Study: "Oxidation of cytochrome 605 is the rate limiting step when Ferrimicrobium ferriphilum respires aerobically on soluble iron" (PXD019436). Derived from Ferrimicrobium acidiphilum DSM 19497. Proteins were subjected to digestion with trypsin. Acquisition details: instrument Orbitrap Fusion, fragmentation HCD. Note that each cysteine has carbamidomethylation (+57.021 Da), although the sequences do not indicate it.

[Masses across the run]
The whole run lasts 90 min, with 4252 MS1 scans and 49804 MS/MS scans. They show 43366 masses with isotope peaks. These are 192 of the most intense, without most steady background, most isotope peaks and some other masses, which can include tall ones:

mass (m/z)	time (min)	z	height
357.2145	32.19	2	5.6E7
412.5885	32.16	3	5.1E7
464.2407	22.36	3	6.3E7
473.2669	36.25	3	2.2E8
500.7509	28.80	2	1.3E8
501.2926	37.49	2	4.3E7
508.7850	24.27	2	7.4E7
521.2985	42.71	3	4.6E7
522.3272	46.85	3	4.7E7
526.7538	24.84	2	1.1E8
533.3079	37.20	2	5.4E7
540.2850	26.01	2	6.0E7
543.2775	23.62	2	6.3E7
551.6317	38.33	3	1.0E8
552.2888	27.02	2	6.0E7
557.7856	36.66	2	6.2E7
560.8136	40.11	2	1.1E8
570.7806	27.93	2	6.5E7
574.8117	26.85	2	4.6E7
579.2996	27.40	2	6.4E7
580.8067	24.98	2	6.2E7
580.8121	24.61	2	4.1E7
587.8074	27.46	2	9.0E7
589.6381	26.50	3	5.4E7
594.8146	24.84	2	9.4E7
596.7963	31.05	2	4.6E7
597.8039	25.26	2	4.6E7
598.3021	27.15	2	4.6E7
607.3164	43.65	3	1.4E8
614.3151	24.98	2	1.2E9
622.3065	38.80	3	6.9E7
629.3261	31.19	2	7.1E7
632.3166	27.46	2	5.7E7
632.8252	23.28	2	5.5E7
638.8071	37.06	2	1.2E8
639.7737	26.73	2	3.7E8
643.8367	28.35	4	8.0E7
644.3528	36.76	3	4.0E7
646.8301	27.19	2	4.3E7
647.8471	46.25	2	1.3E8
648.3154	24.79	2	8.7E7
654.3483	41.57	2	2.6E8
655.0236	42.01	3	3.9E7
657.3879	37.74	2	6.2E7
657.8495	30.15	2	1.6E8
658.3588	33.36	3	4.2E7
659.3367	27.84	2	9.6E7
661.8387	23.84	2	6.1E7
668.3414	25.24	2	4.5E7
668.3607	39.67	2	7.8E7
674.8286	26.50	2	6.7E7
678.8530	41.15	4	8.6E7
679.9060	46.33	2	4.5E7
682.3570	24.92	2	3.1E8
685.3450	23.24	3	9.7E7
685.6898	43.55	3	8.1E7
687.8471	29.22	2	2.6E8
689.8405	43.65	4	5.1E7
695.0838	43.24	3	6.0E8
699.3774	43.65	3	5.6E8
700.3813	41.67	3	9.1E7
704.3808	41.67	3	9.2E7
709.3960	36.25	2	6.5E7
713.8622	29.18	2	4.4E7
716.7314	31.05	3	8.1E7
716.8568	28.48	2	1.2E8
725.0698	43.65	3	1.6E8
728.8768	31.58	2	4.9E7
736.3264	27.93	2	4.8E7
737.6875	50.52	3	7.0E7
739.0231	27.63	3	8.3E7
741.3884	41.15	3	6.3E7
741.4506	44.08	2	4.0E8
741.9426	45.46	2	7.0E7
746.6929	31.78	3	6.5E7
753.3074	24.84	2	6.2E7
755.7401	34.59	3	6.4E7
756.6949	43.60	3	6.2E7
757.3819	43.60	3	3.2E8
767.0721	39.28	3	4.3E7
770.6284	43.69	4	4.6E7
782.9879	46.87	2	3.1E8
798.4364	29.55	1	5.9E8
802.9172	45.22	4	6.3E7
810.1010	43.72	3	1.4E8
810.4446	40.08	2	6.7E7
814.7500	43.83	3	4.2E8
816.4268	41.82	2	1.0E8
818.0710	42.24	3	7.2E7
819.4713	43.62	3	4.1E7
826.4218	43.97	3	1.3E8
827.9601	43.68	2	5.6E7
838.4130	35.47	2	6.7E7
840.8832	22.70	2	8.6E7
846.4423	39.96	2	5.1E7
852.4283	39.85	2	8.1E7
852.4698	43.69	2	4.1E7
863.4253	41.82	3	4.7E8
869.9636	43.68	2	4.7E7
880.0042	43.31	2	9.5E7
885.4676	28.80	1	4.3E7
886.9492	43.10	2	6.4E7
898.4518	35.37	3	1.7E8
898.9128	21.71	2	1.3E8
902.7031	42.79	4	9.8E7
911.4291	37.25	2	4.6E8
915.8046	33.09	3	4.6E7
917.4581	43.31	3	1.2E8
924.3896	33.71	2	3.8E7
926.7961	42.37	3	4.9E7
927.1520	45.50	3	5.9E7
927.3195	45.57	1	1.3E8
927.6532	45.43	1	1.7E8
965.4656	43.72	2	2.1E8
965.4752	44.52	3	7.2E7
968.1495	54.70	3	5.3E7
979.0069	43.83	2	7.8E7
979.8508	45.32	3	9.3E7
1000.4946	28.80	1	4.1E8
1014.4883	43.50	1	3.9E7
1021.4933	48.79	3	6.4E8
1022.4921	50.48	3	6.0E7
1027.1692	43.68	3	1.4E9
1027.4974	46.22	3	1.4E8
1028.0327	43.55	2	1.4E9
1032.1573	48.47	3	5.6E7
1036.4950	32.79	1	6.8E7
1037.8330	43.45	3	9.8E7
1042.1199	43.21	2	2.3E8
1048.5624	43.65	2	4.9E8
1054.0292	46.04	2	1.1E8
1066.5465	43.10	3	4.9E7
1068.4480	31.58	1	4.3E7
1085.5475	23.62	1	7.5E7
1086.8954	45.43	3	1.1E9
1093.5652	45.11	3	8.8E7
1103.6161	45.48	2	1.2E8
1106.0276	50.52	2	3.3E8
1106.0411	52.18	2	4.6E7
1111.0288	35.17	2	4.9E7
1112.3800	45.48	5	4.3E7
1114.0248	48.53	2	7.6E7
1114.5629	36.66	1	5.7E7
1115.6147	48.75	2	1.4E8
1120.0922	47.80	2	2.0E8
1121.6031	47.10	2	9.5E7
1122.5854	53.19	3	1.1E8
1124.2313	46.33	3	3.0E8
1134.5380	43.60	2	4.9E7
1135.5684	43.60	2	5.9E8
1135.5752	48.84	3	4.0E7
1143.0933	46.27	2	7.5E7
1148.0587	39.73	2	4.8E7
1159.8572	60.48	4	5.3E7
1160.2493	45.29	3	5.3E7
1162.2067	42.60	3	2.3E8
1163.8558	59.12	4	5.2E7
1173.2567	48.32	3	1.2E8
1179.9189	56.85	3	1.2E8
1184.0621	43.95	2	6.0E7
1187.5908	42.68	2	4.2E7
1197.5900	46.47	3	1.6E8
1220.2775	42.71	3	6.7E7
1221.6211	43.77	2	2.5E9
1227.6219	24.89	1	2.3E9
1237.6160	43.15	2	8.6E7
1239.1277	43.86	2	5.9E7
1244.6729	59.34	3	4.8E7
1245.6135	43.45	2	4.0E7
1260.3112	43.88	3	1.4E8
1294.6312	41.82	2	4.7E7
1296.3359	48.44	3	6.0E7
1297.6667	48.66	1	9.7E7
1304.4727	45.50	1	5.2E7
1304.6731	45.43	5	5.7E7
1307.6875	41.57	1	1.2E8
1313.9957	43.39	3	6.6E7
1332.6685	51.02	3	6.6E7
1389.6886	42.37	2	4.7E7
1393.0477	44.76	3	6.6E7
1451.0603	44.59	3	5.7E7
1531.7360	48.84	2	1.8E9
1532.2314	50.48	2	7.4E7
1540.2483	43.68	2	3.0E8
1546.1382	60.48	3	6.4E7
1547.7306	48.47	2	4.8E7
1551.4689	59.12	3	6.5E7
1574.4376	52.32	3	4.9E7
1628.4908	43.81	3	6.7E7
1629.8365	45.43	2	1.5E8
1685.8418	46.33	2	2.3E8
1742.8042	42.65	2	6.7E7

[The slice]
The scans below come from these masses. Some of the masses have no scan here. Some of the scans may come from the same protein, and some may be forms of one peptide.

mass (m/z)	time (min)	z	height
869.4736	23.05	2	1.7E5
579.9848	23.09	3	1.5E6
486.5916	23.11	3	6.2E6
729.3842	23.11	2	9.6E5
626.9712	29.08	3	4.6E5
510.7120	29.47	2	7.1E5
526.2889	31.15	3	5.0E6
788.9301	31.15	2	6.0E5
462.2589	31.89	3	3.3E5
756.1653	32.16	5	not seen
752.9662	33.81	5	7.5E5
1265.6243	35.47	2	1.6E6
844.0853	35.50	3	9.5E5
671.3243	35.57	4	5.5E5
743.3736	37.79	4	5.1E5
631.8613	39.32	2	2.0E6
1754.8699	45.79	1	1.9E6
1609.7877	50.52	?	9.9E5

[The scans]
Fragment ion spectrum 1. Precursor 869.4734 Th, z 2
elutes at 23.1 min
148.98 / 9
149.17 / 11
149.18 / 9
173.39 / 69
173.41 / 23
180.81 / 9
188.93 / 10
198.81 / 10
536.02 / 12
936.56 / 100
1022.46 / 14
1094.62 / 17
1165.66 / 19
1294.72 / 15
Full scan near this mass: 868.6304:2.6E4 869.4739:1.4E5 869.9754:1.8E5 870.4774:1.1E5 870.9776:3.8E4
Ions assigned: 936.56 y9+ | 1094.62 y11+ +SA | 1165.66 y12+ +A | 1294.72 y13+ +E
Proposed sequence: TSIAAEASAPPPEKVAAK
Conf.: possible, 60%
Alternatives: anything else - possible, 40%

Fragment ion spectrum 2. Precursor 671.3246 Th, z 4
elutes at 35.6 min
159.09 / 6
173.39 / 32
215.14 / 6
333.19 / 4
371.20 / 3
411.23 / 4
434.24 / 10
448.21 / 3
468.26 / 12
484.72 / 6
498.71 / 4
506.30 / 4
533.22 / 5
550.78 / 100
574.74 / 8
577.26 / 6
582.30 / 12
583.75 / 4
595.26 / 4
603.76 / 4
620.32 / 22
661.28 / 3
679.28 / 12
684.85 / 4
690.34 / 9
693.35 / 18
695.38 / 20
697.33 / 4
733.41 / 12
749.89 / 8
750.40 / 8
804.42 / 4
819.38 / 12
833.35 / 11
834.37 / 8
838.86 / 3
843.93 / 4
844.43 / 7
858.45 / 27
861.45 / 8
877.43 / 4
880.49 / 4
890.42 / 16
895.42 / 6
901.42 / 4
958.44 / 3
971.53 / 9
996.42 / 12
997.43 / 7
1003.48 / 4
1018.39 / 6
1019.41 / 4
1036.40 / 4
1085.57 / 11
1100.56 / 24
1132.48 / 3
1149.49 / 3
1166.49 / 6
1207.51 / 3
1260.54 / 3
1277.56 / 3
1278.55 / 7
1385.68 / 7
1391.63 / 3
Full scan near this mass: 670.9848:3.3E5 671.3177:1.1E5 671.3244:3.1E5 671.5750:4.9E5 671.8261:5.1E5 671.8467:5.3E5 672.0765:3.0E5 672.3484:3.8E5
Ions assigned: 371.20 y3+ +HSK | 468.26 y4+ +P | 582.30 y5+ +N | 695.38 y6+ +I | 858.45 y7+ +Y | 971.53 y8+ +L | 1085.57 y9+ +N | 1385.68 y12+ +GGW | 693.35 y12++ | 749.89 y13++ +I | 843.93 y15++ +ST | 679.28 b6+ | 833.35 b8+ +PG | 996.42 b9+ +Y | 498.71 b9++ | 533.22 b10-H2O++ | 1166.49 b11-H2O+ | 583.75 b11-H2O++ | 159.09 imm. W | 750.40 y13++ iso1 | 844.43 y15++ iso1
Proposed sequence: FSGHSYPGYSTIGGWNLYINPHSK
Conf.: confident, 99%
Alternatives: none found

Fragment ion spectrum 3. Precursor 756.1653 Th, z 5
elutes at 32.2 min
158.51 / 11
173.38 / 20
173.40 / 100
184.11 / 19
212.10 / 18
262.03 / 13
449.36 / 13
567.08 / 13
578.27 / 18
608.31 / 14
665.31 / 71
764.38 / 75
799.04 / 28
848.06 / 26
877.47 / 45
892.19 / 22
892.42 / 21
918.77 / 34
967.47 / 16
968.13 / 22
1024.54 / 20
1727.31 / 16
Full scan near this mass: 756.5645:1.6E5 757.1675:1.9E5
Ions assigned: 578.27 y6+ | 665.31 y7+ +S | 764.38 y8+ +V | 877.47 y9+ +I | 1024.54 y10+ +F | 212.10 b2+ +NP | 967.47 b28+++ | 184.11 a2+
Proposed sequence: NPPAGSYHLGTIAM(ox)ANTGKPHSN(deam)GSQFFIVSGTSGEK
Conf.: possible, 45%
Alternatives: NPPAGSYHLGTIAM(ox)AN(deam)TGKPHSNGSQFFIVSGTSGEK - unlikely, 10%; anything else - possible, 45%

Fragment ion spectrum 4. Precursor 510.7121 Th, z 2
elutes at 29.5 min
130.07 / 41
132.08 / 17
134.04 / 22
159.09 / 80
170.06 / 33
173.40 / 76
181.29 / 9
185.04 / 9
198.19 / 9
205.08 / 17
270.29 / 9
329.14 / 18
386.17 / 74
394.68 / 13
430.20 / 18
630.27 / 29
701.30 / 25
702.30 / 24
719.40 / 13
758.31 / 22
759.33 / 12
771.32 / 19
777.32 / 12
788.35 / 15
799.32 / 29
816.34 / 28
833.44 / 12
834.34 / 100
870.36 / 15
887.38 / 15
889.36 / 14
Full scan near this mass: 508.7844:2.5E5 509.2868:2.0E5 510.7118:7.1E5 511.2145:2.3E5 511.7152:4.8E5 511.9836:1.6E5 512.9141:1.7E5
Ions assigned: 134.04 y1+ +D | 205.08 y2+ +A | 777.32 y6+ | 834.34 y7+ +G | 630.27 b5+ | 816.34 b6+ +W | 887.38 b7+ +A | 799.32 b6-NH3+ | 870.36 b7-NH3+ | 788.35 a6+ | 159.09 imm. W
Proposed sequence: WGDRDWAD
Conf.: confident, 99%
Alternatives: none found

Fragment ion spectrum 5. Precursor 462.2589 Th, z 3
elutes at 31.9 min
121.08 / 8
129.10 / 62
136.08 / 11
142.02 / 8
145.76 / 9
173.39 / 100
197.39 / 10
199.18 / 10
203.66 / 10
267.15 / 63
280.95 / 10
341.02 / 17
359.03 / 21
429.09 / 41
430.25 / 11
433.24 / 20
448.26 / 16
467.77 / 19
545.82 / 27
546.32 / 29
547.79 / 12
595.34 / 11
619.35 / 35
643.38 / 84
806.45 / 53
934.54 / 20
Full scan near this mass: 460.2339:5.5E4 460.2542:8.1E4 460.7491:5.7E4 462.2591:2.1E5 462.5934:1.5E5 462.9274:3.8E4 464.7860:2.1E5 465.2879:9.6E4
Ions assigned: 433.24 y4+ | 546.32 y5+ +I | 643.38 y6+ +P | 806.45 y7+ +Y | 934.54 y8+ +K | 467.77 y8++ | 545.82 y10++ +GV | 619.35 y11++ +F | 129.10 y1-H2O+ | 267.15 a2+ | 136.08 imm. Y
Proposed sequence: FFGVKYPINTAK
Conf.: confident, 99%
Alternatives: none found

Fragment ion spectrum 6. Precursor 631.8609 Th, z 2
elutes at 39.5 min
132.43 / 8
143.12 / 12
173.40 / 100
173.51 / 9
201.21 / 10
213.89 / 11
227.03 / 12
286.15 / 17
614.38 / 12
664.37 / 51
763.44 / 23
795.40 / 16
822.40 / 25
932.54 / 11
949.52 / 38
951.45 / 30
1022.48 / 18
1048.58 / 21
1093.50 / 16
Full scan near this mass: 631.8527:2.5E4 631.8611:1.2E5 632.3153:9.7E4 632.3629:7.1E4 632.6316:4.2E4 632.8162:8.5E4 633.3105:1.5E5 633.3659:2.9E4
Ions assigned: 664.37 y6+ | 763.44 y7+ +V | 949.52 y8+ +W | 1048.58 y9+ +V
Proposed sequence: ITVWVPSYLGK
Conf.: probable, 90%
Alternatives: none found

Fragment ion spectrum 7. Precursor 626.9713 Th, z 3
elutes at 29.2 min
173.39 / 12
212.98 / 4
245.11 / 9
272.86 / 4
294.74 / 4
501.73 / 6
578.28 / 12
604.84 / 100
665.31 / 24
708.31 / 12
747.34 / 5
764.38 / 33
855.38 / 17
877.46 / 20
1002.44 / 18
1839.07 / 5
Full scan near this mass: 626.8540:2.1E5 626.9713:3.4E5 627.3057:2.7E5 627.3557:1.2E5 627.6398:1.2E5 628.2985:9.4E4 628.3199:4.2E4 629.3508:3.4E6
Ions assigned: 578.28 y6+ | 665.31 y7+ +S | 764.38 y8+ +V | 877.46 y9+ +I | 708.31 b7+ | 855.38 b8+ +F | 1002.44 b9+ +F | 501.73 b9++
Proposed sequence: PHSNGSQFFIVSGTSGEK
Conf.: probable, 90%
Alternatives: none found

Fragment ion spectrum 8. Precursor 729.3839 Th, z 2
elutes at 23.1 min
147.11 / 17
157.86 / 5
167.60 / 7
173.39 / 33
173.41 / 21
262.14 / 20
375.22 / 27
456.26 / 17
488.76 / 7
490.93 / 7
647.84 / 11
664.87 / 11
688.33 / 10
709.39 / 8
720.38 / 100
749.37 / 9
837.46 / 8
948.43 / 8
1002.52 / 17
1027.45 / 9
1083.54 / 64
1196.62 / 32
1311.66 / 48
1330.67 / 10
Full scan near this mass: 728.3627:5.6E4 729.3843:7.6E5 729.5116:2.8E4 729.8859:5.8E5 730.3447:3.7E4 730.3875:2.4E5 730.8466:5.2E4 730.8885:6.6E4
Ions assigned: 147.11 y1+ +K | 262.14 y2+ +D | 375.22 y3+ +L | 749.37 y7+ | 1002.52 y10+ +PGV | 664.87 y13++ +AVR | 456.26 b4+ | 709.39 b7+ +PGV | 1083.54 b11+ | 1196.62 b12+ +L | 1311.66 b13+ +D | 720.38 p-H2O++
Proposed sequence: EAVRPGVSTADLDK
Conf.: probable, 90%
Alternatives: none found

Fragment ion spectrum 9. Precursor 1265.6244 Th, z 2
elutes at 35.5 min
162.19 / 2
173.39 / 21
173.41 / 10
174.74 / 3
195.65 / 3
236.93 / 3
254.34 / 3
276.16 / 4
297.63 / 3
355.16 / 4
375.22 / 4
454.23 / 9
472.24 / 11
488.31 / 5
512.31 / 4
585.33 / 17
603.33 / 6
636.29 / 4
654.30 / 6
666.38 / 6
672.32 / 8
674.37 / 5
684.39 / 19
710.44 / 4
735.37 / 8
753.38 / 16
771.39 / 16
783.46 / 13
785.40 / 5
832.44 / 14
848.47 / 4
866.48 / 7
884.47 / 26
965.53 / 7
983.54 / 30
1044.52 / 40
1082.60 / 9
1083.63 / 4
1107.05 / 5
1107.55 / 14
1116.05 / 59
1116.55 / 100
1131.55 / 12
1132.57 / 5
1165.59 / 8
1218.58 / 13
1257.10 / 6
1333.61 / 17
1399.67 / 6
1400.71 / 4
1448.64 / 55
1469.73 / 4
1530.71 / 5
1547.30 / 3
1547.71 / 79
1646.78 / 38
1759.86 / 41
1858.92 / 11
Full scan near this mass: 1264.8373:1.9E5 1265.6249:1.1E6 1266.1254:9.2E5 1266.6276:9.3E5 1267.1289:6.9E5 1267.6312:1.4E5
Ions assigned: 276.16 y2+ +EK | 375.22 y3+ +V | 488.31 y4+ +L | 603.33 y5+ +D | 674.37 y6+ +A | 832.44 y8+ +GT | 1044.52 y10+ +PD | 1131.55 y11+ +S | 1218.58 y12+ +S | 1333.61 y13+ +D | 1448.64 y14+ +D | 1547.71 y15+ +V | 1646.78 y16+ +V | 1759.86 y17+ +L | 1858.92 y18+ +V | 1116.05 y22++ | 1165.59 y23++ +V | 672.32 b7+ | 771.39 b8+ +V | 884.47 b9+ +L | 983.54 b10+ +V | 1082.60 b11+ +V | 585.33 y5-H2O+ | 1107.05 y22-H2O++ | 654.30 b7-H2O+ | 753.38 b8-H2O+ | 965.53 b10-H2O+ | 1257.10 p-NH3++ | 472.24 internal-PSSTV | 1116.55 y22++ iso1
Proposed sequence: EAVPSSTVLVVDDSSPDGTADLVEK
Conf.: confident, 99%
Alternatives: none found

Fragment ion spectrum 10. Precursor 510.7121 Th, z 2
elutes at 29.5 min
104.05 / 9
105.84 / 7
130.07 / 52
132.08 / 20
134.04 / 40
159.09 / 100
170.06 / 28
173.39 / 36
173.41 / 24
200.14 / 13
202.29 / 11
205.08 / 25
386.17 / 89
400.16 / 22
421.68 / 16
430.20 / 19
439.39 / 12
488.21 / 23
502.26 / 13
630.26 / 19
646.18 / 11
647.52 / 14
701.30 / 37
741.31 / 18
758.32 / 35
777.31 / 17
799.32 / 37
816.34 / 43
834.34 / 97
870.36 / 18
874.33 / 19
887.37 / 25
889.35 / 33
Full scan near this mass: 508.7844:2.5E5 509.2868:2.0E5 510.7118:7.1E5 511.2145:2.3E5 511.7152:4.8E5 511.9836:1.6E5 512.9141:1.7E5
Same precursor as scan 4 and at about the same time. Recurring here: that scan's b5+, b6+, b7+, y1+, y2+, y6+ and y7+.
Ions assigned: 134.04 y1+ +D | 205.08 y2+ +A | 777.31 y6+ | 834.34 y7+ +G | 630.26 b5+ | 816.34 b6+ +W | 887.37 b7+ +A | 799.32 b6-NH3+ | 400.16 b6-NH3++ | 159.09 imm. W
Proposed sequence: WGDRDWAD
Conf.: confident, 99%
Alternatives: none found

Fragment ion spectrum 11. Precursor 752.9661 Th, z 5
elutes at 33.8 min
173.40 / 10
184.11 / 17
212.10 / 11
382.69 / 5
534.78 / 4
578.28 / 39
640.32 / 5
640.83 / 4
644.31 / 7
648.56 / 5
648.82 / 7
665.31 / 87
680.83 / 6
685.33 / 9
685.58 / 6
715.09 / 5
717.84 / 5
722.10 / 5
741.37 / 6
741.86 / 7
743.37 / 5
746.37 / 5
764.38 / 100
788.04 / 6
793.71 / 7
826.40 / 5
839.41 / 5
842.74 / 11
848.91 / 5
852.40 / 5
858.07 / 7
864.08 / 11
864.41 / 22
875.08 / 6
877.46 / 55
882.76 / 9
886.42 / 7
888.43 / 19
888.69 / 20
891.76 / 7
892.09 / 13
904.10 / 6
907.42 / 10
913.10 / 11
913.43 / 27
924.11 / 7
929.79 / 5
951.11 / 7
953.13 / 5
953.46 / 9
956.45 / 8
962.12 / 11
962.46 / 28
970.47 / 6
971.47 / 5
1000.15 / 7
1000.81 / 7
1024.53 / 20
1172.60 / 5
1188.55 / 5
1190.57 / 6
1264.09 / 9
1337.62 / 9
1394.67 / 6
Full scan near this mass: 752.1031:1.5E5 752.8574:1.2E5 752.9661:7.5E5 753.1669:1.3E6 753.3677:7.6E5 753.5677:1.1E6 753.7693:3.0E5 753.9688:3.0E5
Compared with scan 7, the neutral mass is about 1881.90 Da heavier. The peaks in common include that scan's y6+, y7+, y8+ and y9+.
Ions assigned: 578.28 y6+ | 665.31 y7+ +S | 764.38 y8+ +V | 382.69 y8++ | 877.46 y9+ +I | 1024.53 y10+ +F | 212.10 b2+ +NP | 741.37 b15++ | 848.91 b17++ +NT | 864.08 b26+++ | 913.10 b27+++ +F | 962.12 b28+++ +F | 746.37 y8-H2O+ | 685.33 y13-NH3++ | 184.11 a2+ | 864.41 b26+++ iso1 | 913.43 b27+++ iso1 | 962.46 b28+++ iso1
Proposed sequence: NPPAGSYHLGTIAMANTGKPHSN(deam)GSQFFIVSGTSGEK
Conf.: possible, 55%
Alternatives: NPPAGSYHLGTIAMANTGKPHSNGSQ(deam)FFIVSGTSGEK - unlikely, 15%; anything else - unlikely, 30%
The peaks do not settle the modification site.

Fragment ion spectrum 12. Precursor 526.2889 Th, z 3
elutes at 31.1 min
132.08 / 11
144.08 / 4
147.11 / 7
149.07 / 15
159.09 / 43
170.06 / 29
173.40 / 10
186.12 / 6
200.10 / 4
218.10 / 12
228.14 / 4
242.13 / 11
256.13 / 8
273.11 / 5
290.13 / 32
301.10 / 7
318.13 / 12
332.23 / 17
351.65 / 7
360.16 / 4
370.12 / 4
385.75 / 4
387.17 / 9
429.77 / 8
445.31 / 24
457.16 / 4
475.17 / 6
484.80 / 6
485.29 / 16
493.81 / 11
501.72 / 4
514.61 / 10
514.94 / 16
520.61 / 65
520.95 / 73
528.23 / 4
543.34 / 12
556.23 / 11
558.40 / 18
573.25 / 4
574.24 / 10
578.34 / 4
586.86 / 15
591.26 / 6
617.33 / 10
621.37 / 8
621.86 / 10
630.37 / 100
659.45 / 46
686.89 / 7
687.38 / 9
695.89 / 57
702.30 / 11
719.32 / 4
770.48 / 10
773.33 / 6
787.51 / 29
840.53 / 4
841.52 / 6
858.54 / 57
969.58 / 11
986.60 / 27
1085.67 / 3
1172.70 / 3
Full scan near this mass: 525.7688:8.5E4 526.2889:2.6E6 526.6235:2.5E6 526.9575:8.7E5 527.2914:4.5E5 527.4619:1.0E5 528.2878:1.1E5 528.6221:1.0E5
Ions assigned: 147.11 y1+ +K | 332.23 y3+ +GK | 445.31 y4+ +L | 558.40 y5+ +I | 659.45 y6+ +T | 787.51 y7+ +Q | 858.54 y8+ +A | 429.77 y8++ | 986.60 y9+ +Q | 493.81 y9++ | 1085.67 y10+ +V | 543.34 y10++ | 1172.70 y11+ +S | 586.86 y11++ | 630.37 y12++ +S | 695.89 y13++ +M | 318.13 b2+ +WM | 591.26 b5+ +SSV | 719.32 b6+ +Q | 770.48 y7-NH3+ | 840.53 y8-H2O+ | 841.52 y8-NH3+ | 969.58 y9-NH3+ | 484.80 y9-H2O++ | 485.29 y9-NH3++ | 578.34 y11-NH3++ | 621.37 y12-H2O++ | 621.86 y12-NH3++ | 686.89 y13-H2O++ | 687.38 y13-NH3++ | 573.25 b5-H2O+ | 702.30 b6-NH3+ | 773.33 b7-NH3+ | 290.13 a2+ | 520.61 p-NH3+++ | 186.12 internal-GK | 200.10 internal-QA | 228.14 internal-VQ | 159.09 imm. W | 520.95 p-NH3+++ iso1
Proposed sequence: WMSSVQAQTILGKK
Conf.: confident, 99%
Alternatives: none found

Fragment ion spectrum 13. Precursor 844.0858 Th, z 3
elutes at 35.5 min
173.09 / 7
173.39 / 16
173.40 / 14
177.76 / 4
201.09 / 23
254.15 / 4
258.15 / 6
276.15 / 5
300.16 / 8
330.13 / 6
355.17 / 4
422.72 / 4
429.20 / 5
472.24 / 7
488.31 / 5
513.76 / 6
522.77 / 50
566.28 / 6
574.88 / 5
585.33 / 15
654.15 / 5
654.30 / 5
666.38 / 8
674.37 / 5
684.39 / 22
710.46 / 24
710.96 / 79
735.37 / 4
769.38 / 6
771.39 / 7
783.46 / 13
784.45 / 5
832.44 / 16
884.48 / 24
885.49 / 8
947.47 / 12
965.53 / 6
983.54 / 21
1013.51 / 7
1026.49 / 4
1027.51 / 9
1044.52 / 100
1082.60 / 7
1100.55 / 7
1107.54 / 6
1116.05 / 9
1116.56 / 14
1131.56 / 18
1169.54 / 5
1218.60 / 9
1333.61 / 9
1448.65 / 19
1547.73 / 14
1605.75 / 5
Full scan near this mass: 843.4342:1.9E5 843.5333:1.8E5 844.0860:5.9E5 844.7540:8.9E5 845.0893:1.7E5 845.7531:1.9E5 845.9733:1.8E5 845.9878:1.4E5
Same neutral mass as scan 9, in a different charge state and at about the same time. The peaks in common include that scan's y8+, y10+, y11+, y12+, y13+, y14+, y15+ and y22++.
Ions assigned: 276.15 y2+ +EK | 488.31 y4+ +LV | 674.37 y6+ +AD | 832.44 y8+ +GT | 947.47 y9+ +D | 1044.52 y10+ +P | 522.77 y10++ | 1131.56 y11+ +S | 566.28 y11++ | 1218.60 y12+ +S | 1333.61 y13+ +D | 1448.65 y14+ +D | 1547.73 y15+ +V | 1116.05 y22++ | 201.09 b2+ +EA | 300.16 b3+ +V | 771.39 b8+ | 884.48 b9+ +L | 983.54 b10+ +V | 1082.60 b11+ +V | 258.15 y2-H2O+ | 585.33 y5-H2O+ | 1027.51 y10-NH3+ | 513.76 y10-H2O++ | 1107.54 y22-NH3++ | 654.30 b7-H2O+ | 965.53 b10-H2O+ | 173.09 a2+ | 330.13 internal-VDD | 429.20 internal-VVDD | 472.24 internal-PSSTV | 1116.56 y22++ iso1
Proposed sequence: EAVPSSTVLVVDDSSPDGTADLVEK
Conf.: confident, 99%
Alternatives: none found

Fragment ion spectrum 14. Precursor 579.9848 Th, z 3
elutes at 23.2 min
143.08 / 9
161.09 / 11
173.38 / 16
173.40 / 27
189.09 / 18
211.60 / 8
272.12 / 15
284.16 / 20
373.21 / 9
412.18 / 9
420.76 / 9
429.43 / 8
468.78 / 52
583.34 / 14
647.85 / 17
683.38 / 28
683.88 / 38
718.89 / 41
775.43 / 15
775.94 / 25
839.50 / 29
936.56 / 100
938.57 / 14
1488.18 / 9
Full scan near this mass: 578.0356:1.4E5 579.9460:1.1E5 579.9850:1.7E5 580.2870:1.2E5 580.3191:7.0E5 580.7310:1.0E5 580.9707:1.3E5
Ions assigned: 839.50 y8+ | 936.56 y9+ +P | 468.78 y9++ | 583.34 y12++ +ASA | 647.85 y13++ +E | 683.38 y14++ +A | 718.89 y15++ +A | 775.43 y16++ +I | 189.09 b2+ +TS | 373.21 b4+ +IA | 284.16 b3-H2O+ | 161.09 a2+ | 143.08 internal-AA | 272.12 internal-AAE | 683.88 y14++ iso1 | 775.94 y16++ iso1
Proposed sequence: TSIAAEASAPPPEKVAAK
Conf.: probable, 90%
Alternatives: none found

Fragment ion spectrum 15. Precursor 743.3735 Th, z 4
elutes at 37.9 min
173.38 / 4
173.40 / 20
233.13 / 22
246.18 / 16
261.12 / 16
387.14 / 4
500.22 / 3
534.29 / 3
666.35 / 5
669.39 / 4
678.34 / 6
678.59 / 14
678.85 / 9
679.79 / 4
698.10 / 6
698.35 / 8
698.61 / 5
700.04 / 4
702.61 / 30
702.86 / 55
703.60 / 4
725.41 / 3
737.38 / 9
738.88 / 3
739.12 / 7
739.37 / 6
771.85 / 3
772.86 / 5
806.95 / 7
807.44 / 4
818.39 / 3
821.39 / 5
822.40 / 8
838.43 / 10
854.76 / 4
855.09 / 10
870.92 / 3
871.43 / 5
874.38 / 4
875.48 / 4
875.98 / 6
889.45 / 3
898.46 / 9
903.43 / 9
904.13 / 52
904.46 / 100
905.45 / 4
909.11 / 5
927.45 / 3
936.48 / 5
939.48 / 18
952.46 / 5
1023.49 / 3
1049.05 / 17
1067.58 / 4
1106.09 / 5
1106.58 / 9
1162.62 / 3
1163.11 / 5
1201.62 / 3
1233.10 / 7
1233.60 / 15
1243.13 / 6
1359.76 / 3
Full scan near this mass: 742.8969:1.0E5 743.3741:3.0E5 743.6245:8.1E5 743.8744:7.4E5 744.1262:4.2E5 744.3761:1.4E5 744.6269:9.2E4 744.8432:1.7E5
Ions assigned: 246.18 y2+ +VK | 666.35 y6+ | 737.38 y7+ +A | 838.43 y8+ +T | 939.48 y9+ +T | 1067.58 y10+ +K | 534.29 y10++ | 725.41 y14++ | 806.95 y15++ +Y | 875.48 y16++ +H | 1049.05 y19++ +PSY | 1106.09 y20++ +N | 1162.62 y21++ +L | 904.13 y24+++ +PEC | 678.34 y24++++ | 936.48 y25+++ +P | 702.61 y25++++ | 261.12 b2+ +YP | 874.38 b7+ | 679.79 b11++ | 952.46 b16++ | 909.11 b24+++ | 821.39 y8-NH3+ | 233.13 a2+ | 738.88 p-H2O++++ | 739.12 p-NH3++++ | 387.14 internal-PEC | 678.59 y24++++ iso1 | 678.85 y24++++ iso2 | 702.86 y25++++ iso1 | 739.37 p-NH3++++ iso1 | 875.98 y16++ iso1 | 904.46 y24+++ iso1
Proposed sequence: YPPECLNPSYHYLAVVKTTAGTFDVK
Conf.: confident, 99%
Alternatives: none found

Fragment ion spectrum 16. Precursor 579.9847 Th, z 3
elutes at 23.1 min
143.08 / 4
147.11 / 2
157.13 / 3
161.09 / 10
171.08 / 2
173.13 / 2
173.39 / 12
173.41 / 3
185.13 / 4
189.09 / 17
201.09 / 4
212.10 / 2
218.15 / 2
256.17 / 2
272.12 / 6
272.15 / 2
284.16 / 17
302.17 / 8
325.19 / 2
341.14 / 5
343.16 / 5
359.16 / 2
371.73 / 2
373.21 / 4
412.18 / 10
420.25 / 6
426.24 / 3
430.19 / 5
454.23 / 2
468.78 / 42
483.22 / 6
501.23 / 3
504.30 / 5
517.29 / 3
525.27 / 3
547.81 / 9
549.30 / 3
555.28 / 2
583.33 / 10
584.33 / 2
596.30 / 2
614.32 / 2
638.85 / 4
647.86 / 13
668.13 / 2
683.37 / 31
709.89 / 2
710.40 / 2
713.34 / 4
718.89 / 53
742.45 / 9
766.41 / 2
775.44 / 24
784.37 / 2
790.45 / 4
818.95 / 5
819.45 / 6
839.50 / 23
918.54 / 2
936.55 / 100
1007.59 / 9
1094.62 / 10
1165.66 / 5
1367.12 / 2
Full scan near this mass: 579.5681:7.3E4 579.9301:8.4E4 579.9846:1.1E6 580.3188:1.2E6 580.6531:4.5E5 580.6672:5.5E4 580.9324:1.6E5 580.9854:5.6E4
The same precursor as scan 14 and at about the same time. The peaks in common include that scan's y8+, y9+, y9++, y12++, y13++, y14++, y15++ and y16++.
Ions assigned: 147.11 y1+ +K | 218.15 y2+ +A | 742.45 y7+ | 371.73 y7++ | 839.50 y8+ +P | 420.25 y8++ | 936.55 y9+ +P | 468.78 y9++ | 1007.59 y10+ +A | 504.30 y10++ | 1094.62 y11+ +S | 547.81 y11++ | 1165.66 y12+ +A | 583.33 y12++ | 647.86 y13++ +E | 683.37 y14++ +A | 718.89 y15++ +A | 775.44 y16++ +I | 517.29 y16+++ | 818.95 y17++ +S | 189.09 b2+ +TS | 302.17 b3+ +I | 373.21 b4+ +A | 918.54 y9-H2O+ | 638.85 y13-H2O++ | 709.89 y15-H2O++ | 171.08 b2-H2O+ | 284.16 b3-H2O+ | 426.24 b5-H2O+ | 555.28 b6-H2O+ | 713.34 b8-H2O+ | 161.09 a2+ | 143.08 internal-AA | 157.13 internal-IA-CO | 185.13 internal-IA | 201.09 internal-AE | 256.17 internal-IAA | 272.12 internal-AAE | 343.16 internal-AAEA | 359.16 internal-AEAS | 549.30 internal-PPPEK | 710.40 y15-H2O++ iso1
Proposed sequence: TSIAAEASAPPPEKVAAK
Conf.: confident, 99%
Alternatives: none found

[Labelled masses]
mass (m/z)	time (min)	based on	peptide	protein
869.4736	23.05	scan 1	TSIAAEASAPPPEKVAAK (uncertain)	Putative ABC transporter-binding protein (A0A0D8FQH5), if the peptide is right
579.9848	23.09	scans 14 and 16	TSIAAEASAPPPEKVAAK	Putative ABC transporter-binding protein (A0A0D8FQH5)
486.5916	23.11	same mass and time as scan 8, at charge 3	EAVRPGVSTADLDK	map
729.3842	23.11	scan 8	EAVRPGVSTADLDK	map
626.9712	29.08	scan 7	PHSNGSQFFIVSGTSGEK	cypB
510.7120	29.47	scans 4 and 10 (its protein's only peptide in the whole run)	WGDRDWAD	ptpA3 (rests on one peptide)
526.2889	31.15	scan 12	WMSSVQAQTILGKK	Putative ABC transporter-binding protein (A0A0D8FQH5)
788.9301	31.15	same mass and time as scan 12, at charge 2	WMSSVQAQTILGKK	Putative ABC transporter-binding protein (A0A0D8FQH5)
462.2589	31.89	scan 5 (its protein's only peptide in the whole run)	FFGVKYPINTAK	Uncharacterized protein (A0A0D8FZ10) (rests on one peptide)
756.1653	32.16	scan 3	NPPAGSYHLGTIAM(ox)ANTGKPHSN(deam)GSQFFIVSGTSGEK (only a guess)	cypB, if the peptide is right
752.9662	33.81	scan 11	NPPAGSYHLGTIAMANTGKPHSN(deam)GSQFFIVSGTSGEK (uncertain)	cypB, if the peptide is right
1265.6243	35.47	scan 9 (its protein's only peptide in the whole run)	EAVPSSTVLVVDDSSPDGTADLVEK	Undecaprenyl-phosphate mannosyltransferase (A0A0D8FRK5) (rests on one peptide)
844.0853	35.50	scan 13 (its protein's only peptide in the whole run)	EAVPSSTVLVVDDSSPDGTADLVEK	Undecaprenyl-phosphate mannosyltransferase (A0A0D8FRK5) (rests on one peptide)
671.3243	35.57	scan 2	FSGHSYPGYSTIGGWNLYINPHSK	Putative ABC transporter-binding protein (A0A0D8FQH5)
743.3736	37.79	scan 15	YPPECLNPSYHYLAVVKTTAGTFDVK	cypB
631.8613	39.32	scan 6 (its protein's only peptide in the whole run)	ITVWVPSYLGK	yvoA (rests on one peptide)
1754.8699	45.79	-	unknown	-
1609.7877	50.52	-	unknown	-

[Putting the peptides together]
- Scans 2, 12, 14 and 16: 3 peptides of Putative ABC transporter-binding protein (FEAC_27220, A0A0D8FQH5). These scans cover residues 316-339, 350-363 and 375-392 of its 445 residues. Scan 1 may belong here too.
- Scans 7 and 15: 2 peptides of Peptidyl-prolyl cis-trans isomerase (cypB, A0A0D8FTG1). These scans cover residues 96-121 and 197-214 of its 264 residues. Scans 3 and 11 may belong here too.